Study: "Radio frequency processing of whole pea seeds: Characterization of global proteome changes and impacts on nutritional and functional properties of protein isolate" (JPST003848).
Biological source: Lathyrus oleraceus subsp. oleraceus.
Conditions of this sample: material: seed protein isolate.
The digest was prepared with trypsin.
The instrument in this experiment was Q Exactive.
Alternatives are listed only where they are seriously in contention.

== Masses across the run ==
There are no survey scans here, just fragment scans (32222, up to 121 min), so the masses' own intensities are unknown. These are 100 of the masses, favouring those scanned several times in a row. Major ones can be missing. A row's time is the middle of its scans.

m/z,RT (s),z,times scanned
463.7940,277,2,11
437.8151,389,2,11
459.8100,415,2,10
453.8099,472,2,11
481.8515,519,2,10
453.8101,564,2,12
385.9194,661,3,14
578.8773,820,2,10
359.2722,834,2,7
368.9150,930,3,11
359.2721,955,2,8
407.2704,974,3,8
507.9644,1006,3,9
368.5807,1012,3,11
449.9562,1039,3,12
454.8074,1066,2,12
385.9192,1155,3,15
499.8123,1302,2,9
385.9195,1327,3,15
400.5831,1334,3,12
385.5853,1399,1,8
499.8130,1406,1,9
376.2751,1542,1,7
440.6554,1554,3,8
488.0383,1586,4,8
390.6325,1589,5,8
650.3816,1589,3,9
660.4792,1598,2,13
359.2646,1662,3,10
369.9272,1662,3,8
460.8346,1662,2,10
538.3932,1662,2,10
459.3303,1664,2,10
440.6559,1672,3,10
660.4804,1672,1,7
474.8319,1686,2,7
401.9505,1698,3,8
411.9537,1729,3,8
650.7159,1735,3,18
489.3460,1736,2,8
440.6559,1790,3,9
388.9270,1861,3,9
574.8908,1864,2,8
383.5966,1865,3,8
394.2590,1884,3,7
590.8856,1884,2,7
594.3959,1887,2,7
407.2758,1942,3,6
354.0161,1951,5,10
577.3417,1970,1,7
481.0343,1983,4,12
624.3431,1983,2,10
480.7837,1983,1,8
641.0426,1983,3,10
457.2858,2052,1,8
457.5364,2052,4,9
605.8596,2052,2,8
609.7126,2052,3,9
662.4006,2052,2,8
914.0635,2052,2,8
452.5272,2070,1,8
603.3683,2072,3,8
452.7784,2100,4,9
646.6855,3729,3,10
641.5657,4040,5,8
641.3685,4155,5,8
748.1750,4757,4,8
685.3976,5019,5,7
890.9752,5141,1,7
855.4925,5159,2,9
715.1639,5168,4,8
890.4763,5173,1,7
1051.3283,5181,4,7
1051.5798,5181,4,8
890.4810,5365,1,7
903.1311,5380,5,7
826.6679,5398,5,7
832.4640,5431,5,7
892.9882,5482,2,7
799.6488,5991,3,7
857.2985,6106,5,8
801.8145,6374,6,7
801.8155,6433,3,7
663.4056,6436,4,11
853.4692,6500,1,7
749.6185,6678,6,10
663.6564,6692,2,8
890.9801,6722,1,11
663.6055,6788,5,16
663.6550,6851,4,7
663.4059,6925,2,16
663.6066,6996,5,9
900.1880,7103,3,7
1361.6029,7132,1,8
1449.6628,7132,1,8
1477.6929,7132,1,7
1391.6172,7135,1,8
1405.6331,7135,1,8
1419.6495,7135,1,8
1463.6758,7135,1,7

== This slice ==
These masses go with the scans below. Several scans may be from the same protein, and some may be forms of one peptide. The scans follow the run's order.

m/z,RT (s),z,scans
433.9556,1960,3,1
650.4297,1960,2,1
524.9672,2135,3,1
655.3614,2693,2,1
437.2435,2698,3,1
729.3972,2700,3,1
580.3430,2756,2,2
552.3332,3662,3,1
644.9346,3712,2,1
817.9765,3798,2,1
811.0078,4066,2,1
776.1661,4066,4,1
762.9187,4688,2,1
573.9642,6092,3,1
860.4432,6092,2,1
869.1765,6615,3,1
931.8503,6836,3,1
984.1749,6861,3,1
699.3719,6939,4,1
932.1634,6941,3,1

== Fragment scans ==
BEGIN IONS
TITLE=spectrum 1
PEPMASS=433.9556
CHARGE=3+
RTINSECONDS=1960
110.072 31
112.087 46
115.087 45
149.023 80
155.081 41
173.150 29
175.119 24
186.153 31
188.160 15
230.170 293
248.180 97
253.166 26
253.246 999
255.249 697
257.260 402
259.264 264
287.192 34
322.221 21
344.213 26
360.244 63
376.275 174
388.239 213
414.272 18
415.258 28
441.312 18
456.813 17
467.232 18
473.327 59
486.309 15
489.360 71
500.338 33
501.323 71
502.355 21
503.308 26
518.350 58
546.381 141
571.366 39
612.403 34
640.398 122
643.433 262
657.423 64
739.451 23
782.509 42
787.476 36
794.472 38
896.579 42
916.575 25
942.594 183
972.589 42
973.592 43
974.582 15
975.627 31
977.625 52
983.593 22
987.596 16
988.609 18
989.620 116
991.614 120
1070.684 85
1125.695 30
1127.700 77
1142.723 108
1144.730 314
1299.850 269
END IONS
Proposed peptides:
#1 [TMT6plex]-GTIRPGLK[TMT6plex] | confident, 99%
Source protein: Small ribosomal subunit protein uS2 (KIW84_031094, A0A9D4XPP7)
Peak annotations: 112.087 -> R-NH3 immonium, 230.170 -> cleaved tag, 287.192 -> b1, 322.221 -> y4++, 360.244 -> a2, 376.275 -> y1, 388.239 -> b2, 456.813 -> y6++, 473.327 -> a3, 489.360 -> y2, 501.323 -> b3, 546.381 -> y3, 640.398 -> b4-NH3, 643.433 -> y4, 657.423 -> b4, 782.509 -> y5-NH3, 794.472 -> b6-NH3, 1299.850 -> prec

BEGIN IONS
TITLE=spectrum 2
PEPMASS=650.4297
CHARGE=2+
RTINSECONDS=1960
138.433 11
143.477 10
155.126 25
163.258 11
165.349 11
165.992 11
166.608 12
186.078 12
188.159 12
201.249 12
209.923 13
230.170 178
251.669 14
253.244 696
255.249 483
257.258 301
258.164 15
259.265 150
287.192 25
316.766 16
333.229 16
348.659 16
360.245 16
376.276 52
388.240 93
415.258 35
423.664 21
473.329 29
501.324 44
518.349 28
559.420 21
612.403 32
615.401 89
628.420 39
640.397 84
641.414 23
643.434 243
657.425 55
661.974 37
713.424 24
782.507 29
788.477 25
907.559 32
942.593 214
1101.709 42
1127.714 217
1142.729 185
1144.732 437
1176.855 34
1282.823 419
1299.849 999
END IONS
Same neutral mass as scan 1, in a different charge state and at about the same time. Recurring here: that scan's b1, b2, b3, b4, y1 and y4.
Proposed peptides:
#1 [TMT6plex]-GTIRPGLK[TMT6plex] | fairly confident, 90%
Source protein: Small ribosomal subunit protein uS2 (KIW84_031094, A0A9D4XPP7)
Peak annotations: 230.170 -> cleaved tag, 287.192 -> b1, 360.245 -> a2, 376.276 -> y1, 388.240 -> b2, 473.329 -> a3, 501.324 -> b3, 640.397 -> b4-NH3, 643.434 -> y4, 657.425 -> b4, 782.507 -> y5-NH3, 907.559 -> b7-NH3, 1299.849 -> prec

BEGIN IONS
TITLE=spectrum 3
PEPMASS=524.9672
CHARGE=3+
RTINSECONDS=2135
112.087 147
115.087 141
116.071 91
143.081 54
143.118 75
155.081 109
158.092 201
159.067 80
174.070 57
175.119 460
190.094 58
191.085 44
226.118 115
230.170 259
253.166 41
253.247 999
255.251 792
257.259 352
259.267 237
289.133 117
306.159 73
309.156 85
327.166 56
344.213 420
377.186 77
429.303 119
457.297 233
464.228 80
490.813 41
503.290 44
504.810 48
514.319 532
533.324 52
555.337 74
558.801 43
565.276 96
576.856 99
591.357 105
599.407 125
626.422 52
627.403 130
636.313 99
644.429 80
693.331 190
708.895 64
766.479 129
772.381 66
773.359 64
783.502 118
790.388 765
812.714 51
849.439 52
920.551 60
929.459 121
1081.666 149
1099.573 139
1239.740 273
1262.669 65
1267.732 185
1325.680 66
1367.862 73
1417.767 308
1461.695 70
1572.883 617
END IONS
Proposed peptides:
#1 [TMT6plex]-NLGLRPGATASMR | confident, 99%
Source protein: Eukaryotic translation initiation factor isoform 4G-1 (KIW84_040287, A0A9D4X4U4)
Peak annotations: 112.087 -> R-NH3 immonium, 155.081 -> PG internal, 158.092 -> y1-NH3, 175.119 -> y1, 226.118 -> PGA internal, 230.170 -> cleaved tag, 289.133 -> y2-NH3, 306.159 -> y2, 327.166 -> PGAT internal, 344.213 -> b1, 429.303 -> a2, 457.297 -> b2, 464.228 -> y4, 504.810 -> b8++, 514.319 -> b3, 555.337 -> b9++, 558.801 -> y11++, 565.276 -> y5, 599.407 -> a4, 627.403 -> b4, 636.313 -> y6, 693.331 -> y7, 766.479 -> b5-NH3, 772.381 -> y8-H2O, 773.359 -> y8-NH3, 783.502 -> b5, 790.388 -> y8, 920.551 -> b7-NH3, 929.459 -> y9-NH3, 1099.573 -> y11-NH3, 1239.740 -> a11, 1267.732 -> b11, 1572.883 -> prec

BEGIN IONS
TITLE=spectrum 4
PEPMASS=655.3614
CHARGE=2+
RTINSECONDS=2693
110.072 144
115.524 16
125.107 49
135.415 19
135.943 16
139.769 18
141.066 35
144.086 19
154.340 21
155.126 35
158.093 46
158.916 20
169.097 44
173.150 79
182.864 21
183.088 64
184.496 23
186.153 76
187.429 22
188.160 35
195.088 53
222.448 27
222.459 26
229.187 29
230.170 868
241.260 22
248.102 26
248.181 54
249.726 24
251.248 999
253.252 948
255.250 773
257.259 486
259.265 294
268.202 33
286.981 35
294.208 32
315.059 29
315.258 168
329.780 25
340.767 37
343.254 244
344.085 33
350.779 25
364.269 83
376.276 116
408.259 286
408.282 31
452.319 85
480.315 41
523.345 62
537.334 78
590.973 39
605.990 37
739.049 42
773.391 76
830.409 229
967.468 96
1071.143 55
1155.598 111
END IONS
Proposed peptides:
#1 [+229.1629]-LHGC[+45.9877]TFK[+229.1629] | fairly confident, 90%
Source protein: 60S ribosomal protein L31 (KIW84_070551, A0A9D4ZUL2)
Peak annotations: 110.072 -> H immonium, 230.170 -> cleaved tag, 315.258 -> a1, 343.254 -> b1, 376.276 -> y1, 452.319 -> a2, 480.315 -> b2, 523.345 -> y2, 537.334 -> b3, 773.391 -> y4, 830.409 -> y5, 967.468 -> y6

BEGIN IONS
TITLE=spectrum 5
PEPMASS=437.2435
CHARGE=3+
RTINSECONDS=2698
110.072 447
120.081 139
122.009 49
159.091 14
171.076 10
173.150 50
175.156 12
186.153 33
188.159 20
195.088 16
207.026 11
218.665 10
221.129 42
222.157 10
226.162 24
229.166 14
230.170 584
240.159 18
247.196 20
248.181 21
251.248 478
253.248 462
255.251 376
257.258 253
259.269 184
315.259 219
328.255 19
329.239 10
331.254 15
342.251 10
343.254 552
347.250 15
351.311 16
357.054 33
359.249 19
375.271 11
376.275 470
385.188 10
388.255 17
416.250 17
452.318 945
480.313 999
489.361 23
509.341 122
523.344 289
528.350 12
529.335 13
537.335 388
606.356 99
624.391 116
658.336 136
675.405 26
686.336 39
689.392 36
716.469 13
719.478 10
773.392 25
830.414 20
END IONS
The same neutral mass as scan 4, at another charge and at about the same time. The peaks in common include scan 4's b1, b2, b3, y1, y2, y4 and y5.
Proposed peptides:
#1 [+229.1629]-LHGC[+45.9877]TFK[+229.1629] | fairly confident, 90%
Source protein: 60S ribosomal protein L31 (KIW84_070551, A0A9D4ZUL2)
Peak annotations: 110.072 -> H immonium, 120.081 -> F immonium, 195.088 -> HG internal, 207.026 -> GC[+45.9877] internal, 230.170 -> cleaved tag, 315.259 -> a1, 343.254 -> b1, 359.249 -> y1-NH3, 376.275 -> y1, 385.188 -> b5-H2O++, 452.318 -> a2, 480.313 -> b2, 509.341 -> a3, 523.344 -> y2, 537.335 -> b3, 624.391 -> y3, 658.336 -> a4, 686.336 -> b4, 773.392 -> y4, 830.414 -> y5

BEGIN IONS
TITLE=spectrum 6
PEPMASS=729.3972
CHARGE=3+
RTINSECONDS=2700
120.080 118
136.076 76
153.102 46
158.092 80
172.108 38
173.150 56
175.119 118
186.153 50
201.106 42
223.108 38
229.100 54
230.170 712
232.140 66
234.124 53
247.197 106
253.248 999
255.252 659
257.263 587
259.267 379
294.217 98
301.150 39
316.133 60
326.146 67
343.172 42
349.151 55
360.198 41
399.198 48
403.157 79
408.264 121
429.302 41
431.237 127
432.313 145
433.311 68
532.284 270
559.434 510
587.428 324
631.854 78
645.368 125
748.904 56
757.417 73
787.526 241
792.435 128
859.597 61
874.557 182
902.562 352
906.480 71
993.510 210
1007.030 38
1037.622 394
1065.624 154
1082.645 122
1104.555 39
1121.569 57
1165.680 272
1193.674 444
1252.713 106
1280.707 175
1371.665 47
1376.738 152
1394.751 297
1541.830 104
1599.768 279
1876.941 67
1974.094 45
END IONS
Proposed peptides:
#1 [TMT6plex]-K[TMT6plex]PMSYQSNFITAQGR | confident, 99%
Source protein: Pectinesterase (KIW84_076417, A0A9D4VWF3)
Peak annotations: 120.080 -> F immonium, 136.076 -> Y immonium, 158.092 -> y1-NH3, 175.119 -> y1, 201.106 -> PM-CO internal, 229.100 -> PM internal, 230.170 -> cleaved tag, 232.140 -> y2, 294.217 -> b1++, 301.150 -> TAQ internal, 316.133 -> PMS internal, 343.172 -> y3-NH3, 349.151 -> SNF internal, 360.198 -> y3, 408.264 -> b3++, 431.237 -> y4, 532.284 -> y5, 559.434 -> a1, 587.428 -> b1, 631.854 -> b7-H2O++, 645.368 -> y6, 787.526 -> a3, 792.435 -> y7, 906.480 -> y8, 993.510 -> y9, 1037.622 -> a5, 1065.624 -> b5, 1121.569 -> y10, 1165.680 -> a6, 1193.674 -> b6, 1252.713 -> a7, 1280.707 -> b7, 1371.665 -> y12, 1376.738 -> b8-H2O, 1394.751 -> b8, 1541.830 -> b9, 1599.768 -> y14

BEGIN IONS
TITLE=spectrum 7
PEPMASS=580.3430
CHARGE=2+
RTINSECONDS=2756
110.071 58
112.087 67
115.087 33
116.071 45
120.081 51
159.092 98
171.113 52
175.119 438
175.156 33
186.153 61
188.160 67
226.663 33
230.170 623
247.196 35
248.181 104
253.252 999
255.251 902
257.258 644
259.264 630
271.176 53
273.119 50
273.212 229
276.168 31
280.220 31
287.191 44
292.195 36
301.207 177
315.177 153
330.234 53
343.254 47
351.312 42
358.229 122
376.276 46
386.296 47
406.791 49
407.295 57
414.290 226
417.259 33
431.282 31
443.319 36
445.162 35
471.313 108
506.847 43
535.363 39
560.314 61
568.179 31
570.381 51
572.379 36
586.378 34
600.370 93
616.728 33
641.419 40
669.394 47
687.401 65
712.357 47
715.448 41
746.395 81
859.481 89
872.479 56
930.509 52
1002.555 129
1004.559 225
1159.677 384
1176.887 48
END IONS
Proposed peptides:
#1 [TMT6plex]-AIWSQGIR | confident, 99%
Source protein: 60S ribosomal protein L31 (KIW84_070551, A0A9D4ZUL2)
Peak annotations: 112.087 -> R-NH3 immonium, 159.092 -> W immonium, 175.119 -> y1, 230.170 -> cleaved tag, 271.176 -> y2-NH3, 273.119 -> SQG internal, 273.212 -> a1, 301.207 -> b1, 386.296 -> a2, 414.290 -> b2, 560.314 -> y5, 572.379 -> a3, 600.370 -> b3, 669.394 -> b4-H2O, 687.401 -> b4, 746.395 -> y6, 859.481 -> y7, 872.479 -> b6, 1159.677 -> prec

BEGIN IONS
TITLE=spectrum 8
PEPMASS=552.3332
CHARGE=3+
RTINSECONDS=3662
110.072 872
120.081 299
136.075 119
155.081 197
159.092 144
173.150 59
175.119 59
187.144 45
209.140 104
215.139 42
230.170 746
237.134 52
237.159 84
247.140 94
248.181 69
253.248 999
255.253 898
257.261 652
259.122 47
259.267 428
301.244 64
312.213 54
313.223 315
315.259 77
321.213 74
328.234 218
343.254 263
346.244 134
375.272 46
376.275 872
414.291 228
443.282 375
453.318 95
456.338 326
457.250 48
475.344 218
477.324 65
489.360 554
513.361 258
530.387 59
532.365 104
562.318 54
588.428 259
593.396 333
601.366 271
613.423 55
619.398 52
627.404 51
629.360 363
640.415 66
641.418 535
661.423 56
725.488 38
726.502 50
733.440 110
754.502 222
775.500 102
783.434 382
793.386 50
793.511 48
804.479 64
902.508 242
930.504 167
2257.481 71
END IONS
Proposed peptides:
#1 [TMT6plex]-VNWPGFHVLK[TMT6plex] | confident, 99%
Source protein: Pectinesterase (KIW84_076417, A0A9D4VWF3)
Peak annotations: 110.072 -> H immonium, 120.081 -> F immonium, 159.092 -> W immonium, 230.170 -> cleaved tag, 301.244 -> a1, 376.275 -> y1, 443.282 -> b2, 489.360 -> y2, 588.428 -> y3, 601.366 -> a3, 629.360 -> b3, 725.488 -> y4, 783.434 -> b5, 902.508 -> a6, 930.504 -> b6
Probable co-eluting peptide: [TMT6plex]-LAVQLVAGGSGVK[TMT6plex]/3 at m/z 553.02, with 414.291 -> b2, 475.344 -> y2, 513.361 -> b3, 532.365 -> y3, 619.398 -> y4, 641.418 -> b4, 733.440 -> y6, 754.502 -> b5, 804.479 -> y7

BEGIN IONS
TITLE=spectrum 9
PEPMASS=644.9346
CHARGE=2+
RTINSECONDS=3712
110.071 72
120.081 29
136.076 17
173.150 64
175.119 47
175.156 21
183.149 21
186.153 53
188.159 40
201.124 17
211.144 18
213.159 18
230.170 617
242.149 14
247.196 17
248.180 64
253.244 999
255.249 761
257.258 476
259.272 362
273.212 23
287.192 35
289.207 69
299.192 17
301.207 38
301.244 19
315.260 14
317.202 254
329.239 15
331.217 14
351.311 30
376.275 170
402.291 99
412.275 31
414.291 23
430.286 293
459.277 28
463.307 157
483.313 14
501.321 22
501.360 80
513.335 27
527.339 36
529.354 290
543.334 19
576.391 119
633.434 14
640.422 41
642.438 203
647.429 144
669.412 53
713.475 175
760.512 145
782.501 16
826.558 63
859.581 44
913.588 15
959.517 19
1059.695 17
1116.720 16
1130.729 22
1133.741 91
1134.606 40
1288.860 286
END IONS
Proposed peptides:
#1 [TMT6plex]-SLVLALSK[TMT6plex] | confident, 99%
Source protein: tRNA-binding domain-containing protein (KIW84_052162, A0A9D4WPD3)
Peak annotations: 230.170 -> cleaved tag, 289.207 -> a1, 317.202 -> b1, 376.275 -> y1, 402.291 -> a2, 412.275 -> b2-H2O, 430.286 -> b2, 463.307 -> y2, 501.360 -> a3, 529.354 -> b3, 576.391 -> y3, 642.438 -> b4, 647.429 -> y4, 713.475 -> b5, 760.512 -> y5, 826.558 -> b6, 859.581 -> y6, 913.588 -> b7, 1288.860 -> prec

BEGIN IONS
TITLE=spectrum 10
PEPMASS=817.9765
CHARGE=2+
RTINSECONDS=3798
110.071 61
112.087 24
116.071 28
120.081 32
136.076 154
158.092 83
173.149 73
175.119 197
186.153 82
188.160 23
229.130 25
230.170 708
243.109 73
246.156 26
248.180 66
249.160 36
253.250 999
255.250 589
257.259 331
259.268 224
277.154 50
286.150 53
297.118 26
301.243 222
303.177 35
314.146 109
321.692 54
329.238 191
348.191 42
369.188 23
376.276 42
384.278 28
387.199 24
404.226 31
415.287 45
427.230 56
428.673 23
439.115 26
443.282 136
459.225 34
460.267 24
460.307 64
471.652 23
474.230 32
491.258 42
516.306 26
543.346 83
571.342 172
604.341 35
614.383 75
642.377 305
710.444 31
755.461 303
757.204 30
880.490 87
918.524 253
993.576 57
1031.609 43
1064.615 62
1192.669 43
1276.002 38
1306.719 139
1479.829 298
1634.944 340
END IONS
Proposed peptides:
#1 [TMT6plex]-VNQAIYLISTGAR | confident, 99%
Source protein: Ribosomal protein S5 (KIW84_062458, A0A9D4W5X4)
Peak annotations: 112.087 -> R-NH3 immonium, 136.076 -> Y immonium, 158.092 -> y1-NH3, 175.119 -> y1, 229.130 -> y2-NH3, 230.170 -> cleaved tag, 246.156 -> y2, 286.150 -> y3-NH3, 301.243 -> a1, 303.177 -> y3, 314.146 -> NQA internal, 329.238 -> b1, 348.191 -> AIY internal, 387.199 -> y4-NH3, 404.226 -> y4, 415.287 -> a2, 427.230 -> NQAI internal, 443.282 -> b2, 474.230 -> y5-NH3, 491.258 -> y5, 543.346 -> a3, 571.342 -> b3, 604.341 -> y6, 614.383 -> a4, 642.377 -> b4, 755.461 -> b5, 880.490 -> y8, 918.524 -> b6, 993.576 -> y9, 1031.609 -> b7, 1064.615 -> y10, 1192.669 -> y11, 1306.719 -> y12, 1634.944 -> prec

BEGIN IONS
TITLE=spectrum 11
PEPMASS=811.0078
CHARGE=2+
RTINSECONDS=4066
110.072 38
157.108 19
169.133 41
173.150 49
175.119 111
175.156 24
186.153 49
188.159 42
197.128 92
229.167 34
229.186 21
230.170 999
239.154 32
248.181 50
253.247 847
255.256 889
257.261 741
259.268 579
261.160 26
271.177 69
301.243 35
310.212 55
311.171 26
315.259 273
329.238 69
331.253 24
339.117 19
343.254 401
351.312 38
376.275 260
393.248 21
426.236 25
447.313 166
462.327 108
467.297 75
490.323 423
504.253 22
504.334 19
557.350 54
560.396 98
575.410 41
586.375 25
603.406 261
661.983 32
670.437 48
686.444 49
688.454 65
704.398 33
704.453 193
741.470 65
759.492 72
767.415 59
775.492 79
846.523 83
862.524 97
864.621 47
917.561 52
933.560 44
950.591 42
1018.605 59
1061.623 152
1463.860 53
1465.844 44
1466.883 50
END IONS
Proposed peptides:
#1 [TMT6plex]-LFLTASAQLAK[TMT6plex] | confident, 99%
Source protein: Cytidyltransferase-like domain-containing protein (KIW84_024595, A0A9D4YHA1)
Peak annotations: 230.170 -> cleaved tag, 315.259 -> a1, 343.254 -> b1, 376.275 -> y1, 447.313 -> y2, 462.327 -> a2, 490.323 -> b2, 557.350 -> y9-H2O++, 560.396 -> y3, 575.410 -> a3, 603.406 -> b3, 686.444 -> b4-H2O, 688.454 -> y4, 704.453 -> b4, 759.492 -> y5, 775.492 -> b5, 846.523 -> y6, 862.524 -> b6, 917.561 -> y7, 933.560 -> b7, 1018.605 -> y8, 1061.623 -> b8

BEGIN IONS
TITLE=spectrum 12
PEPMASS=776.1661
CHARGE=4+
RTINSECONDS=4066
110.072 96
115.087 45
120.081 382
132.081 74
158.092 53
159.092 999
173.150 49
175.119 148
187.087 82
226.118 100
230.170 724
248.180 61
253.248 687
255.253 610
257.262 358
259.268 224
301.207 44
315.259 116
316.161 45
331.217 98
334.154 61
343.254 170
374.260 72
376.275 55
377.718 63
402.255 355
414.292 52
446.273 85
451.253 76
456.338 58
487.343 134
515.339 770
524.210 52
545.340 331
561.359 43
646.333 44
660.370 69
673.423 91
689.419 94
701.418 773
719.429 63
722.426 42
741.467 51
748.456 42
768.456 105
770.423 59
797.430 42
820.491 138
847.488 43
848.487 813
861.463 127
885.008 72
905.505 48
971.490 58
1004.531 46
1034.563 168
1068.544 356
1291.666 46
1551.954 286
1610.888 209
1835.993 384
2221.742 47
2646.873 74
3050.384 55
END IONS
Proposed peptides:
#1 [TMT6plex]-TAIWFWMTPQANK[TMT6plex]PSSHDVITGR | confident, 99%
Source protein: Endochitinase (P36907)
Peak annotations: 110.072 -> H immonium, 120.081 -> F immonium, 158.092 -> y1-NH3, 159.092 -> W immonium, 175.119 -> y1, 226.118 -> PQ internal, 230.170 -> cleaved tag, 316.161 -> y3-NH3, 331.217 -> b1, 334.154 -> WF internal, 374.260 -> a2, 402.255 -> b2, 446.273 -> y4, 487.343 -> a3, 515.339 -> b3, 524.210 -> PSSHD internal, 545.340 -> y5, 660.370 -> y6, 673.423 -> a4, 701.418 -> b4, 768.456 -> PQANK[TMT6plex] internal, 770.423 -> y12++, 797.430 -> y7, 820.491 -> a5, 848.487 -> b5, 861.463 -> y14-NH3++, 971.490 -> y9, 1034.563 -> b6, 1068.544 -> y10, 1610.888 -> y13, 1835.993 -> y15

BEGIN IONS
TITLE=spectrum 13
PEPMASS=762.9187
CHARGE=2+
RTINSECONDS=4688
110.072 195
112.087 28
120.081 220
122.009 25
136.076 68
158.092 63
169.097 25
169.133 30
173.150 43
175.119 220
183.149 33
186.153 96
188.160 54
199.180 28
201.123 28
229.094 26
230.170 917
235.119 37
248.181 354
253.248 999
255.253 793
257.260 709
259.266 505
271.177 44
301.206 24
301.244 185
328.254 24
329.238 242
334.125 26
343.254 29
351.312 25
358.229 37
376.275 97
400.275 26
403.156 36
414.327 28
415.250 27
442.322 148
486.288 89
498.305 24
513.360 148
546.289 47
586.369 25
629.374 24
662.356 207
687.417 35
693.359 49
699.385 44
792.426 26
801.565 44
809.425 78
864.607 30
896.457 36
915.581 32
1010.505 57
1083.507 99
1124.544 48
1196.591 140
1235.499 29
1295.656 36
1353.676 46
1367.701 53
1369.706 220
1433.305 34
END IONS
Proposed peptides:
#1 [+229.1629]-VLAC[+45.9877]FSNNLLR | fairly confident, 90%
Source protein: UDP-glucuronate decarboxylase (KIW84_074518, A0A9D4VSL6)
Peak annotations: 112.087 -> R-NH3 immonium, 120.081 -> F immonium, 158.092 -> y1-NH3, 175.119 -> y1, 230.170 -> cleaved tag, 271.177 -> y2-NH3, 301.244 -> a1, 329.238 -> b1, 334.125 -> LAC[+45.9877] internal, 414.327 -> a2, 442.322 -> b2, 498.305 -> y4-NH3, 513.360 -> b3, 629.374 -> y5, 662.356 -> b4, 699.385 -> y6-NH3, 809.425 -> b5, 896.457 -> b6, 1010.505 -> b7, 1083.507 -> y9, 1124.544 -> b8, 1196.591 -> y10

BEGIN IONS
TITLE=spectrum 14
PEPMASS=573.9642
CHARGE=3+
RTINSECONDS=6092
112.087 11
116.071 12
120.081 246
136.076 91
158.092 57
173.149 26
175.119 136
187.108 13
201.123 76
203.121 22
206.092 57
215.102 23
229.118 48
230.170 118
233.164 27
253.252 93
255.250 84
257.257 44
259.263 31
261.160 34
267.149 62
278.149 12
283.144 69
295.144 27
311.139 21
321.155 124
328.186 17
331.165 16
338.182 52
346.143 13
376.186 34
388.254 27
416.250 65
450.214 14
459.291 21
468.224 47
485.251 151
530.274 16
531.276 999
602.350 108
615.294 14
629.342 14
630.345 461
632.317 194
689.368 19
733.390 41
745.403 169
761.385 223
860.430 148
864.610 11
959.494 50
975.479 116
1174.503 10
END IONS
Proposed peptides:
#1 [TMT6plex]-WDVMVDLFFYR | confident, 99%
Source protein: Small ribosomal subunit protein uS2 (KIW84_031094, A0A9D4XPP7)
Peak annotations: 112.087 -> R-NH3 immonium, 120.081 -> F immonium, 136.076 -> Y immonium, 158.092 -> y1-NH3, 175.119 -> y1, 187.108 -> DV-CO internal, 201.123 -> DL-CO internal, 215.102 -> DV internal, 229.118 -> DL internal, 230.170 -> cleaved tag, 233.164 -> LF-CO internal, 261.160 -> LF internal, 267.149 -> FF-CO internal, 283.144 -> FY-CO internal, 295.144 -> FF internal, 311.139 -> FY internal, 321.155 -> y2-NH3, 328.186 -> VDL internal, 338.182 -> y2, 346.143 -> DVM internal, 376.186 -> DLF internal, 388.254 -> a1, 416.250 -> b1, 468.224 -> y3-NH3, 485.251 -> y3, 531.276 -> b2, 602.350 -> a3, 615.294 -> y4-NH3, 630.345 -> b3, 632.317 -> y4, 733.390 -> a4, 745.403 -> y5, 761.385 -> b4, 860.430 -> y6, 959.494 -> y7, 975.479 -> b6

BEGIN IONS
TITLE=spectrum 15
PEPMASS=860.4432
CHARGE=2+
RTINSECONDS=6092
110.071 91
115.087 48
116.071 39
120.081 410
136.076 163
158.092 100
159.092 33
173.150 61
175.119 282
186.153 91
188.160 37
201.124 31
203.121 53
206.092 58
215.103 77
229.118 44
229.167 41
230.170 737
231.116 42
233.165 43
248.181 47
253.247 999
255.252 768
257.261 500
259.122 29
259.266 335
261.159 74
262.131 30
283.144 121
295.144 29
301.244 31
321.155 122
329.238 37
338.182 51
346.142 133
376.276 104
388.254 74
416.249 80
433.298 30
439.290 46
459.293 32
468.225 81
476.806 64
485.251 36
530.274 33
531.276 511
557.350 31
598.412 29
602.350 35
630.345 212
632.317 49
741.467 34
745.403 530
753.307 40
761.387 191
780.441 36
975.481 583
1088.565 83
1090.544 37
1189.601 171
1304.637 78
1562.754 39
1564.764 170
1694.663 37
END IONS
Same neutral mass as scan 14, at another charge and at about the same time. Recurring here: scan 14's b3, b4, b6, y1, y2, y3, y4 and y5.
Proposed peptides:
#1 [TMT6plex]-WDVMVDLFFYR | confident, 99%
Source protein: Small ribosomal subunit protein uS2 (KIW84_031094, A0A9D4XPP7)
Peak annotations: 120.081 -> F immonium, 136.076 -> Y immonium, 158.092 -> y1-NH3, 159.092 -> W immonium, 175.119 -> y1, 201.124 -> DL-CO internal, 203.121 -> VM-CO internal, 215.103 -> DV internal, 229.118 -> DL internal, 230.170 -> cleaved tag, 231.116 -> VM internal, 233.165 -> LF-CO internal, 261.159 -> LF internal, 295.144 -> FF internal, 321.155 -> y2-NH3, 338.182 -> y2, 346.142 -> DVM internal, 388.254 -> a1, 416.249 -> b1, 468.225 -> y3-NH3, 485.251 -> y3, 531.276 -> b2, 602.350 -> a3, 630.345 -> b3, 632.317 -> y4, 745.403 -> y5, 761.387 -> b4, 975.481 -> b6, 1088.565 -> b7, 1090.544 -> y8, 1189.601 -> y9, 1304.637 -> y10

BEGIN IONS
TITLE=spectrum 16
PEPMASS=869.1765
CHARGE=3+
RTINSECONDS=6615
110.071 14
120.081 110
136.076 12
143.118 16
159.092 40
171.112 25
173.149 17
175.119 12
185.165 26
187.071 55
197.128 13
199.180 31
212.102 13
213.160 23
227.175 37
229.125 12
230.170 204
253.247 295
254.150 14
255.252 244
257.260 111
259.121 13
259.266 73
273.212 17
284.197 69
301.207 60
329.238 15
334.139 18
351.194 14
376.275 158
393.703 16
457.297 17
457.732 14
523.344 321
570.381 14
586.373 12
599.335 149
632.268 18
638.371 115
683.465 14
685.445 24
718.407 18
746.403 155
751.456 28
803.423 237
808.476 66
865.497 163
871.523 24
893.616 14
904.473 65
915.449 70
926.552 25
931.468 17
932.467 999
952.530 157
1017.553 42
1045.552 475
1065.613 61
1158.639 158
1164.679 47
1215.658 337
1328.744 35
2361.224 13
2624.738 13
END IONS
Proposed peptides:
#1 [TMT6plex]-APSNFGEIIGILVLSGGLDFK[TMT6plex] | confident, 99%
Source protein: Eukaryotic translation initiation factor isoform 4G-1 (KIW84_040287, A0A9D4X4U4)
Peak annotations: 120.081 -> F immonium, 143.118 -> IG-CO internal, 171.112 -> IG internal, 185.165 -> LV-CO internal, 187.071 -> GE internal, 199.180 -> II-CO internal, 213.160 -> LV internal, 227.175 -> II internal, 230.170 -> cleaved tag, 273.212 -> a1, 284.197 -> IIG internal, 301.207 -> b1, 334.139 -> FGE internal, 376.275 -> y1, 457.297 -> a3, 523.344 -> y2, 599.335 -> b4, 632.268 -> PSNFGE internal, 638.371 -> y3, 718.407 -> a5, 746.403 -> b5, 751.456 -> y4, 803.423 -> b6, 808.476 -> y5, 865.497 -> y6, 904.473 -> a7, 915.449 -> b7-NH3, 932.467 -> b7, 952.530 -> y7, 1017.553 -> a8, 1045.552 -> b8, 1065.613 -> y8, 1158.639 -> b9, 1164.679 -> y9, 1215.658 -> b10, 1328.744 -> b11

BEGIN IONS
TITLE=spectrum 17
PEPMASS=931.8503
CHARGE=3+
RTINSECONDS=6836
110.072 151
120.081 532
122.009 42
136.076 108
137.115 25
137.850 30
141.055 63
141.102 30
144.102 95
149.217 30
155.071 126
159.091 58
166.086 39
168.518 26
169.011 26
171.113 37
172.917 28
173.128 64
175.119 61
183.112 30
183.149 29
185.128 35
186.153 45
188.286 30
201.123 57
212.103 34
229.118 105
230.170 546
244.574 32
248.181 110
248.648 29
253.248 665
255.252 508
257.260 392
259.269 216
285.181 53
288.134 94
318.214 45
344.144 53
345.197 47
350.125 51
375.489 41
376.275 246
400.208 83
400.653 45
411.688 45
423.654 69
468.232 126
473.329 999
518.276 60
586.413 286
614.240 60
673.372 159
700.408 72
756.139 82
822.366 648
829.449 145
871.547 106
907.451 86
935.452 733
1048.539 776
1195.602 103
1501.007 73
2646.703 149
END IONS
Proposed peptides:
#1 [+229.1629]-DIGTGC[+45.9877]LLFASLLDDIGIDLPK[+229.1629] | fairly confident, 90%
Source protein: Eukaryotic translation initiation factor isoform 4G-1 (KIW84_040287, A0A9D4X4U4)
Peak annotations: 120.081 -> F immonium, 171.113 -> IG internal, 173.128 -> SL-CO internal, 183.112 -> SL-H2O internal, 201.123 -> SL internal, 229.118 -> LD internal, 230.170 -> cleaved tag, 344.144 -> LDD internal, 345.197 -> b1, 376.275 -> y1, 473.329 -> y2, 586.413 -> y3, 673.372 -> b5, 822.366 -> b6, 871.547 -> y6, 907.451 -> a7, 935.452 -> b7, 1048.539 -> b8, 1195.602 -> b9

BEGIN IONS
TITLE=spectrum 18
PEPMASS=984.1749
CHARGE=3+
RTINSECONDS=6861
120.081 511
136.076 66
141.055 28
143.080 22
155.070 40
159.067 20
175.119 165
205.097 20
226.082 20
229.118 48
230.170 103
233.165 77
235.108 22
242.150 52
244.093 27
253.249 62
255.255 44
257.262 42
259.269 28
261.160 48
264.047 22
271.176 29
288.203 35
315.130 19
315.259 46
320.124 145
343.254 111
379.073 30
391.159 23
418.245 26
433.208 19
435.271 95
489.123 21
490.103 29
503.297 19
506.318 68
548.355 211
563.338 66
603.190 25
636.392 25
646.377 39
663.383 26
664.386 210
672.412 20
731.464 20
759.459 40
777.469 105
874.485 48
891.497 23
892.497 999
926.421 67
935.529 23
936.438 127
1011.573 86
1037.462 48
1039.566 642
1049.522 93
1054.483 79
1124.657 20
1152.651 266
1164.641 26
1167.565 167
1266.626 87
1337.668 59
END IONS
Proposed peptides:
#1 [+229.1629]-IYGTIDFIFGDAAAVLQNC[+45.9877]DIFIR | fairly confident, 90%
Source protein: Pectinesterase (KIW84_076417, A0A9D4VWF3)
Peak annotations: 120.081 -> F immonium, 136.076 -> Y immonium, 143.080 -> AA internal, 175.119 -> y1, 205.097 -> FG internal, 229.118 -> ID internal, 230.170 -> cleaved tag, 233.165 -> FI-CO internal, 242.150 -> LQ internal, 244.093 -> GDA internal, 261.160 -> FI internal, 264.047 -> NC[+45.9877] internal, 271.176 -> y2-NH3, 288.203 -> y2, 315.130 -> GDAA internal, 315.259 -> a1, 320.124 -> FGD internal, 343.254 -> b1, 379.073 -> NC[+45.9877]D internal, 391.159 -> FGDA internal, 418.245 -> y3-NH3, 433.208 -> IFGD internal, 435.271 -> y3, 506.318 -> b2, 548.355 -> y4, 563.338 -> b3, 636.392 -> a4, 646.377 -> b4-H2O, 663.383 -> y5, 664.386 -> b4, 759.459 -> b5-H2O, 777.469 -> b5, 874.485 -> b6-H2O, 892.497 -> b6, 926.421 -> y7, 1011.573 -> a7, 1037.462 -> y8-NH3, 1039.566 -> b7, 1054.483 -> y8, 1124.657 -> a8, 1152.651 -> b8, 1167.565 -> y9, 1266.626 -> y10, 1337.668 -> y11

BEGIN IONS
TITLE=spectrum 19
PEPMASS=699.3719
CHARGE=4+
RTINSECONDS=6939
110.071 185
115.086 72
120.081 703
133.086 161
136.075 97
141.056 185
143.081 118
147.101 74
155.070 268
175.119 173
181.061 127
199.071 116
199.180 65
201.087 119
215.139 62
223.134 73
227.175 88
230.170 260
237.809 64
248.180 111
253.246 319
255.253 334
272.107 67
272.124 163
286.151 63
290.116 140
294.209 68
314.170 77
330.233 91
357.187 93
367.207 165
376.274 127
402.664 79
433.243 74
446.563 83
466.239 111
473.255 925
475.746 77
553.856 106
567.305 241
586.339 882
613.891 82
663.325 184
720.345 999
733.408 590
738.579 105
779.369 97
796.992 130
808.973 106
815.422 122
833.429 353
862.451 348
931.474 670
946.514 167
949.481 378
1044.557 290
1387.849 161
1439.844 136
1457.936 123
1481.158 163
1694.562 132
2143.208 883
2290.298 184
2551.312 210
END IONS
Proposed peptides:
#1 [TMT6plex]-GADLFESIAAEIISAMILGGTMAQR | fairly confident, 90%
Source protein: H(+)-exporting diphosphatase (KIW84_076872, A0A9D4VYY9)
Peak annotations: 115.086 -> AA-CO internal, 120.081 -> F immonium, 143.081 -> AA internal, 175.119 -> y1, 199.180 -> II-CO internal, 201.087 -> AE internal, 227.175 -> II internal, 230.170 -> cleaved tag, 272.107 -> SAM-H2O internal, 272.124 -> AAE internal, 286.151 -> y2-NH3, 290.116 -> SAM internal, 314.170 -> AEI internal, 330.233 -> a2, 357.187 -> y3-NH3, 473.255 -> b3, 586.339 -> b4, 663.325 -> y6, 720.345 -> y7, 733.408 -> b5, 815.422 -> y8-H2O, 833.429 -> y8, 862.451 -> b6, 931.474 -> b7-H2O, 946.514 -> y9, 949.481 -> b7, 1044.557 -> b8-H2O

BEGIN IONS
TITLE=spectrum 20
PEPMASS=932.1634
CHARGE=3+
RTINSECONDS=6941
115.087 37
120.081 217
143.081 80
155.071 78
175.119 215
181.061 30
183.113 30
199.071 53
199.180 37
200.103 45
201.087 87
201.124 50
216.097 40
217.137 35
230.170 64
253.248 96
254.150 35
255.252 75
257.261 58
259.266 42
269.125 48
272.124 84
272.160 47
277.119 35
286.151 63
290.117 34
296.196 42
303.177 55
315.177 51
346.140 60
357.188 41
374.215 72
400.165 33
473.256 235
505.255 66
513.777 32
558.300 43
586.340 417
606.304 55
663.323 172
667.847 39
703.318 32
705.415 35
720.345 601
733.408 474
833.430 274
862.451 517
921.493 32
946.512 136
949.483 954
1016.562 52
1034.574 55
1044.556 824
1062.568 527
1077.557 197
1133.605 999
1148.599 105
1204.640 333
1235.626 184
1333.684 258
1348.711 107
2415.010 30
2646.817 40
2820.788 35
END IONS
The same neutral mass as scan 19, in a different charge state and at about the same time. Shared peaks include that scan's b5, b6, b7, y1, y6, y7, y8 and y9.
Proposed peptides:
#1 [TMT6plex]-GADLFESIAAEIISAMILGGTMAQR | confident, 99%
Source protein: H(+)-exporting diphosphatase (KIW84_076872, A0A9D4VYY9)
Peak annotations: 115.087 -> AA-CO internal, 120.081 -> F immonium, 143.081 -> AA internal, 175.119 -> y1, 183.113 -> SI-H2O internal, 200.103 -> AQ internal, 201.087 -> AE internal, 201.124 -> SI internal, 216.097 -> GGT internal, 230.170 -> cleaved tag, 254.150 -> SIA-H2O internal, 272.124 -> AAE internal, 272.160 -> SIA internal, 277.119 -> FE internal, 286.151 -> y2-NH3, 290.117 -> SAM internal, 303.177 -> y2, 357.188 -> y3-NH3, 374.215 -> y3, 473.256 -> b3, 505.255 -> y4, 586.340 -> b4, 606.304 -> y5, 663.323 -> y6, 703.318 -> y7-NH3, 705.415 -> a5, 720.345 -> y7, 733.408 -> b5, 833.430 -> y8, 862.451 -> b6, 921.493 -> a7, 946.512 -> y9, 949.483 -> b7, 1034.574 -> a8, 1044.556 -> b8-H2O, 1062.568 -> b8, 1077.557 -> y10, 1133.605 -> b9, 1148.599 -> y11, 1204.640 -> b10, 1235.626 -> y12, 1333.684 -> b11, 1348.711 -> y13

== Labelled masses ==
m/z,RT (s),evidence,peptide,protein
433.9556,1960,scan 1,[TMT6plex]-GTIRPGLK[TMT6plex],Small ribosomal subunit protein uS2 (A0A9D4XPP7)
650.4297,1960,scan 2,[TMT6plex]-GTIRPGLK[TMT6plex],Small ribosomal subunit protein uS2 (A0A9D4XPP7)
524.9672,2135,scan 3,[TMT6plex]-NLGLRPGATASMR,Eukaryotic translation initiation factor isoform 4G-1 (A0A9D4X4U4)
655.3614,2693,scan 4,[+229.1629]-LHGC[+45.9877]TFK[+229.1629],60S ribosomal protein L31 (A0A9D4ZUL2)
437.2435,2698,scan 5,[+229.1629]-LHGC[+45.9877]TFK[+229.1629],60S ribosomal protein L31 (A0A9D4ZUL2)
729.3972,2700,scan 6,[TMT6plex]-K[TMT6plex]PMSYQSNFITAQGR,Pectinesterase (A0A9D4VWF3)
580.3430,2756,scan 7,[TMT6plex]-AIWSQGIR,60S ribosomal protein L31 (A0A9D4ZUL2)
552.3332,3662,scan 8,[TMT6plex]-VNWPGFHVLK[TMT6plex],Pectinesterase (A0A9D4VWF3)
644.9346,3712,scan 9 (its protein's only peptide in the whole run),[TMT6plex]-SLVLALSK[TMT6plex],tRNA-binding domain-containing protein (A0A9D4WPD3) (rests on one peptide)
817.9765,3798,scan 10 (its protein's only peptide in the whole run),[TMT6plex]-VNQAIYLISTGAR,Ribosomal protein S5 (A0A9D4W5X4) (rests on one peptide)
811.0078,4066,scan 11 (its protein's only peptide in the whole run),[TMT6plex]-LFLTASAQLAK[TMT6plex],Cytidyltransferase-like domain-containing protein (A0A9D4YHA1) (rests on one peptide)
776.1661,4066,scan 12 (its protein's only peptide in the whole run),[TMT6plex]-TAIWFWMTPQANK[TMT6plex]PSSHDVITGR,Endochitinase (P36907) (rests on one peptide)
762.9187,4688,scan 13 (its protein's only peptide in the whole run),[+229.1629]-VLAC[+45.9877]FSNNLLR,UDP-glucuronate decarboxylase (A0A9D4VSL6) (rests on one peptide)
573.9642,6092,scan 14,[TMT6plex]-WDVMVDLFFYR,Small ribosomal subunit protein uS2 (A0A9D4XPP7)
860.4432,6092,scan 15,[TMT6plex]-WDVMVDLFFYR,Small ribosomal subunit protein uS2 (A0A9D4XPP7)
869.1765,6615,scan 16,[TMT6plex]-APSNFGEIIGILVLSGGLDFK[TMT6plex],Eukaryotic translation initiation factor isoform 4G-1 (A0A9D4X4U4)
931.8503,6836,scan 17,[+229.1629]-DIGTGC[+45.9877]LLFASLLDDIGIDLPK[+229.1629],Eukaryotic translation initiation factor isoform 4G-1 (A0A9D4X4U4)
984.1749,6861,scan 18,[+229.1629]-IYGTIDFIFGDAAAVLQNC[+45.9877]DIFIR,Pectinesterase (A0A9D4VWF3)
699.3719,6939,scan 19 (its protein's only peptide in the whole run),[TMT6plex]-GADLFESIAAEIISAMILGGTMAQR,H(+)-exporting diphosphatase (A0A9D4VYY9) (rests on one peptide)
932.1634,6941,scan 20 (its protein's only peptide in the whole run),[TMT6plex]-GADLFESIAAEIISAMILGGTMAQR,H(+)-exporting diphosphatase (A0A9D4VYY9) (rests on one peptide)

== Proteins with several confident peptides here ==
- Scans 1, 2, 14 and 15: 2 peptides of Small ribosomal subunit protein uS2 (KIW84_031094, A0A9D4XPP7). These scans cover residues 191-209 of its 301 residues.
- Scans 3, 16 and 17: 3 peptides of Eukaryotic translation initiation factor isoform 4G-1 (KIW84_040287, A0A9D4X4U4). These scans cover residues 451-463 and 680-722 of its 772 residues.
- Scans 4, 5 and 7: 2 peptides of 60S ribosomal protein L31 (KIW84_070551, A0A9D4ZUL2). These scans cover residues 79-85 and 117-124 of its 174 residues.
- Scans 6, 8 and 18: 3 peptides of Pectinesterase (KIW84_076417, A0A9D4VWF3). These scans cover residues 323-361 and 450-459 of its 490 residues.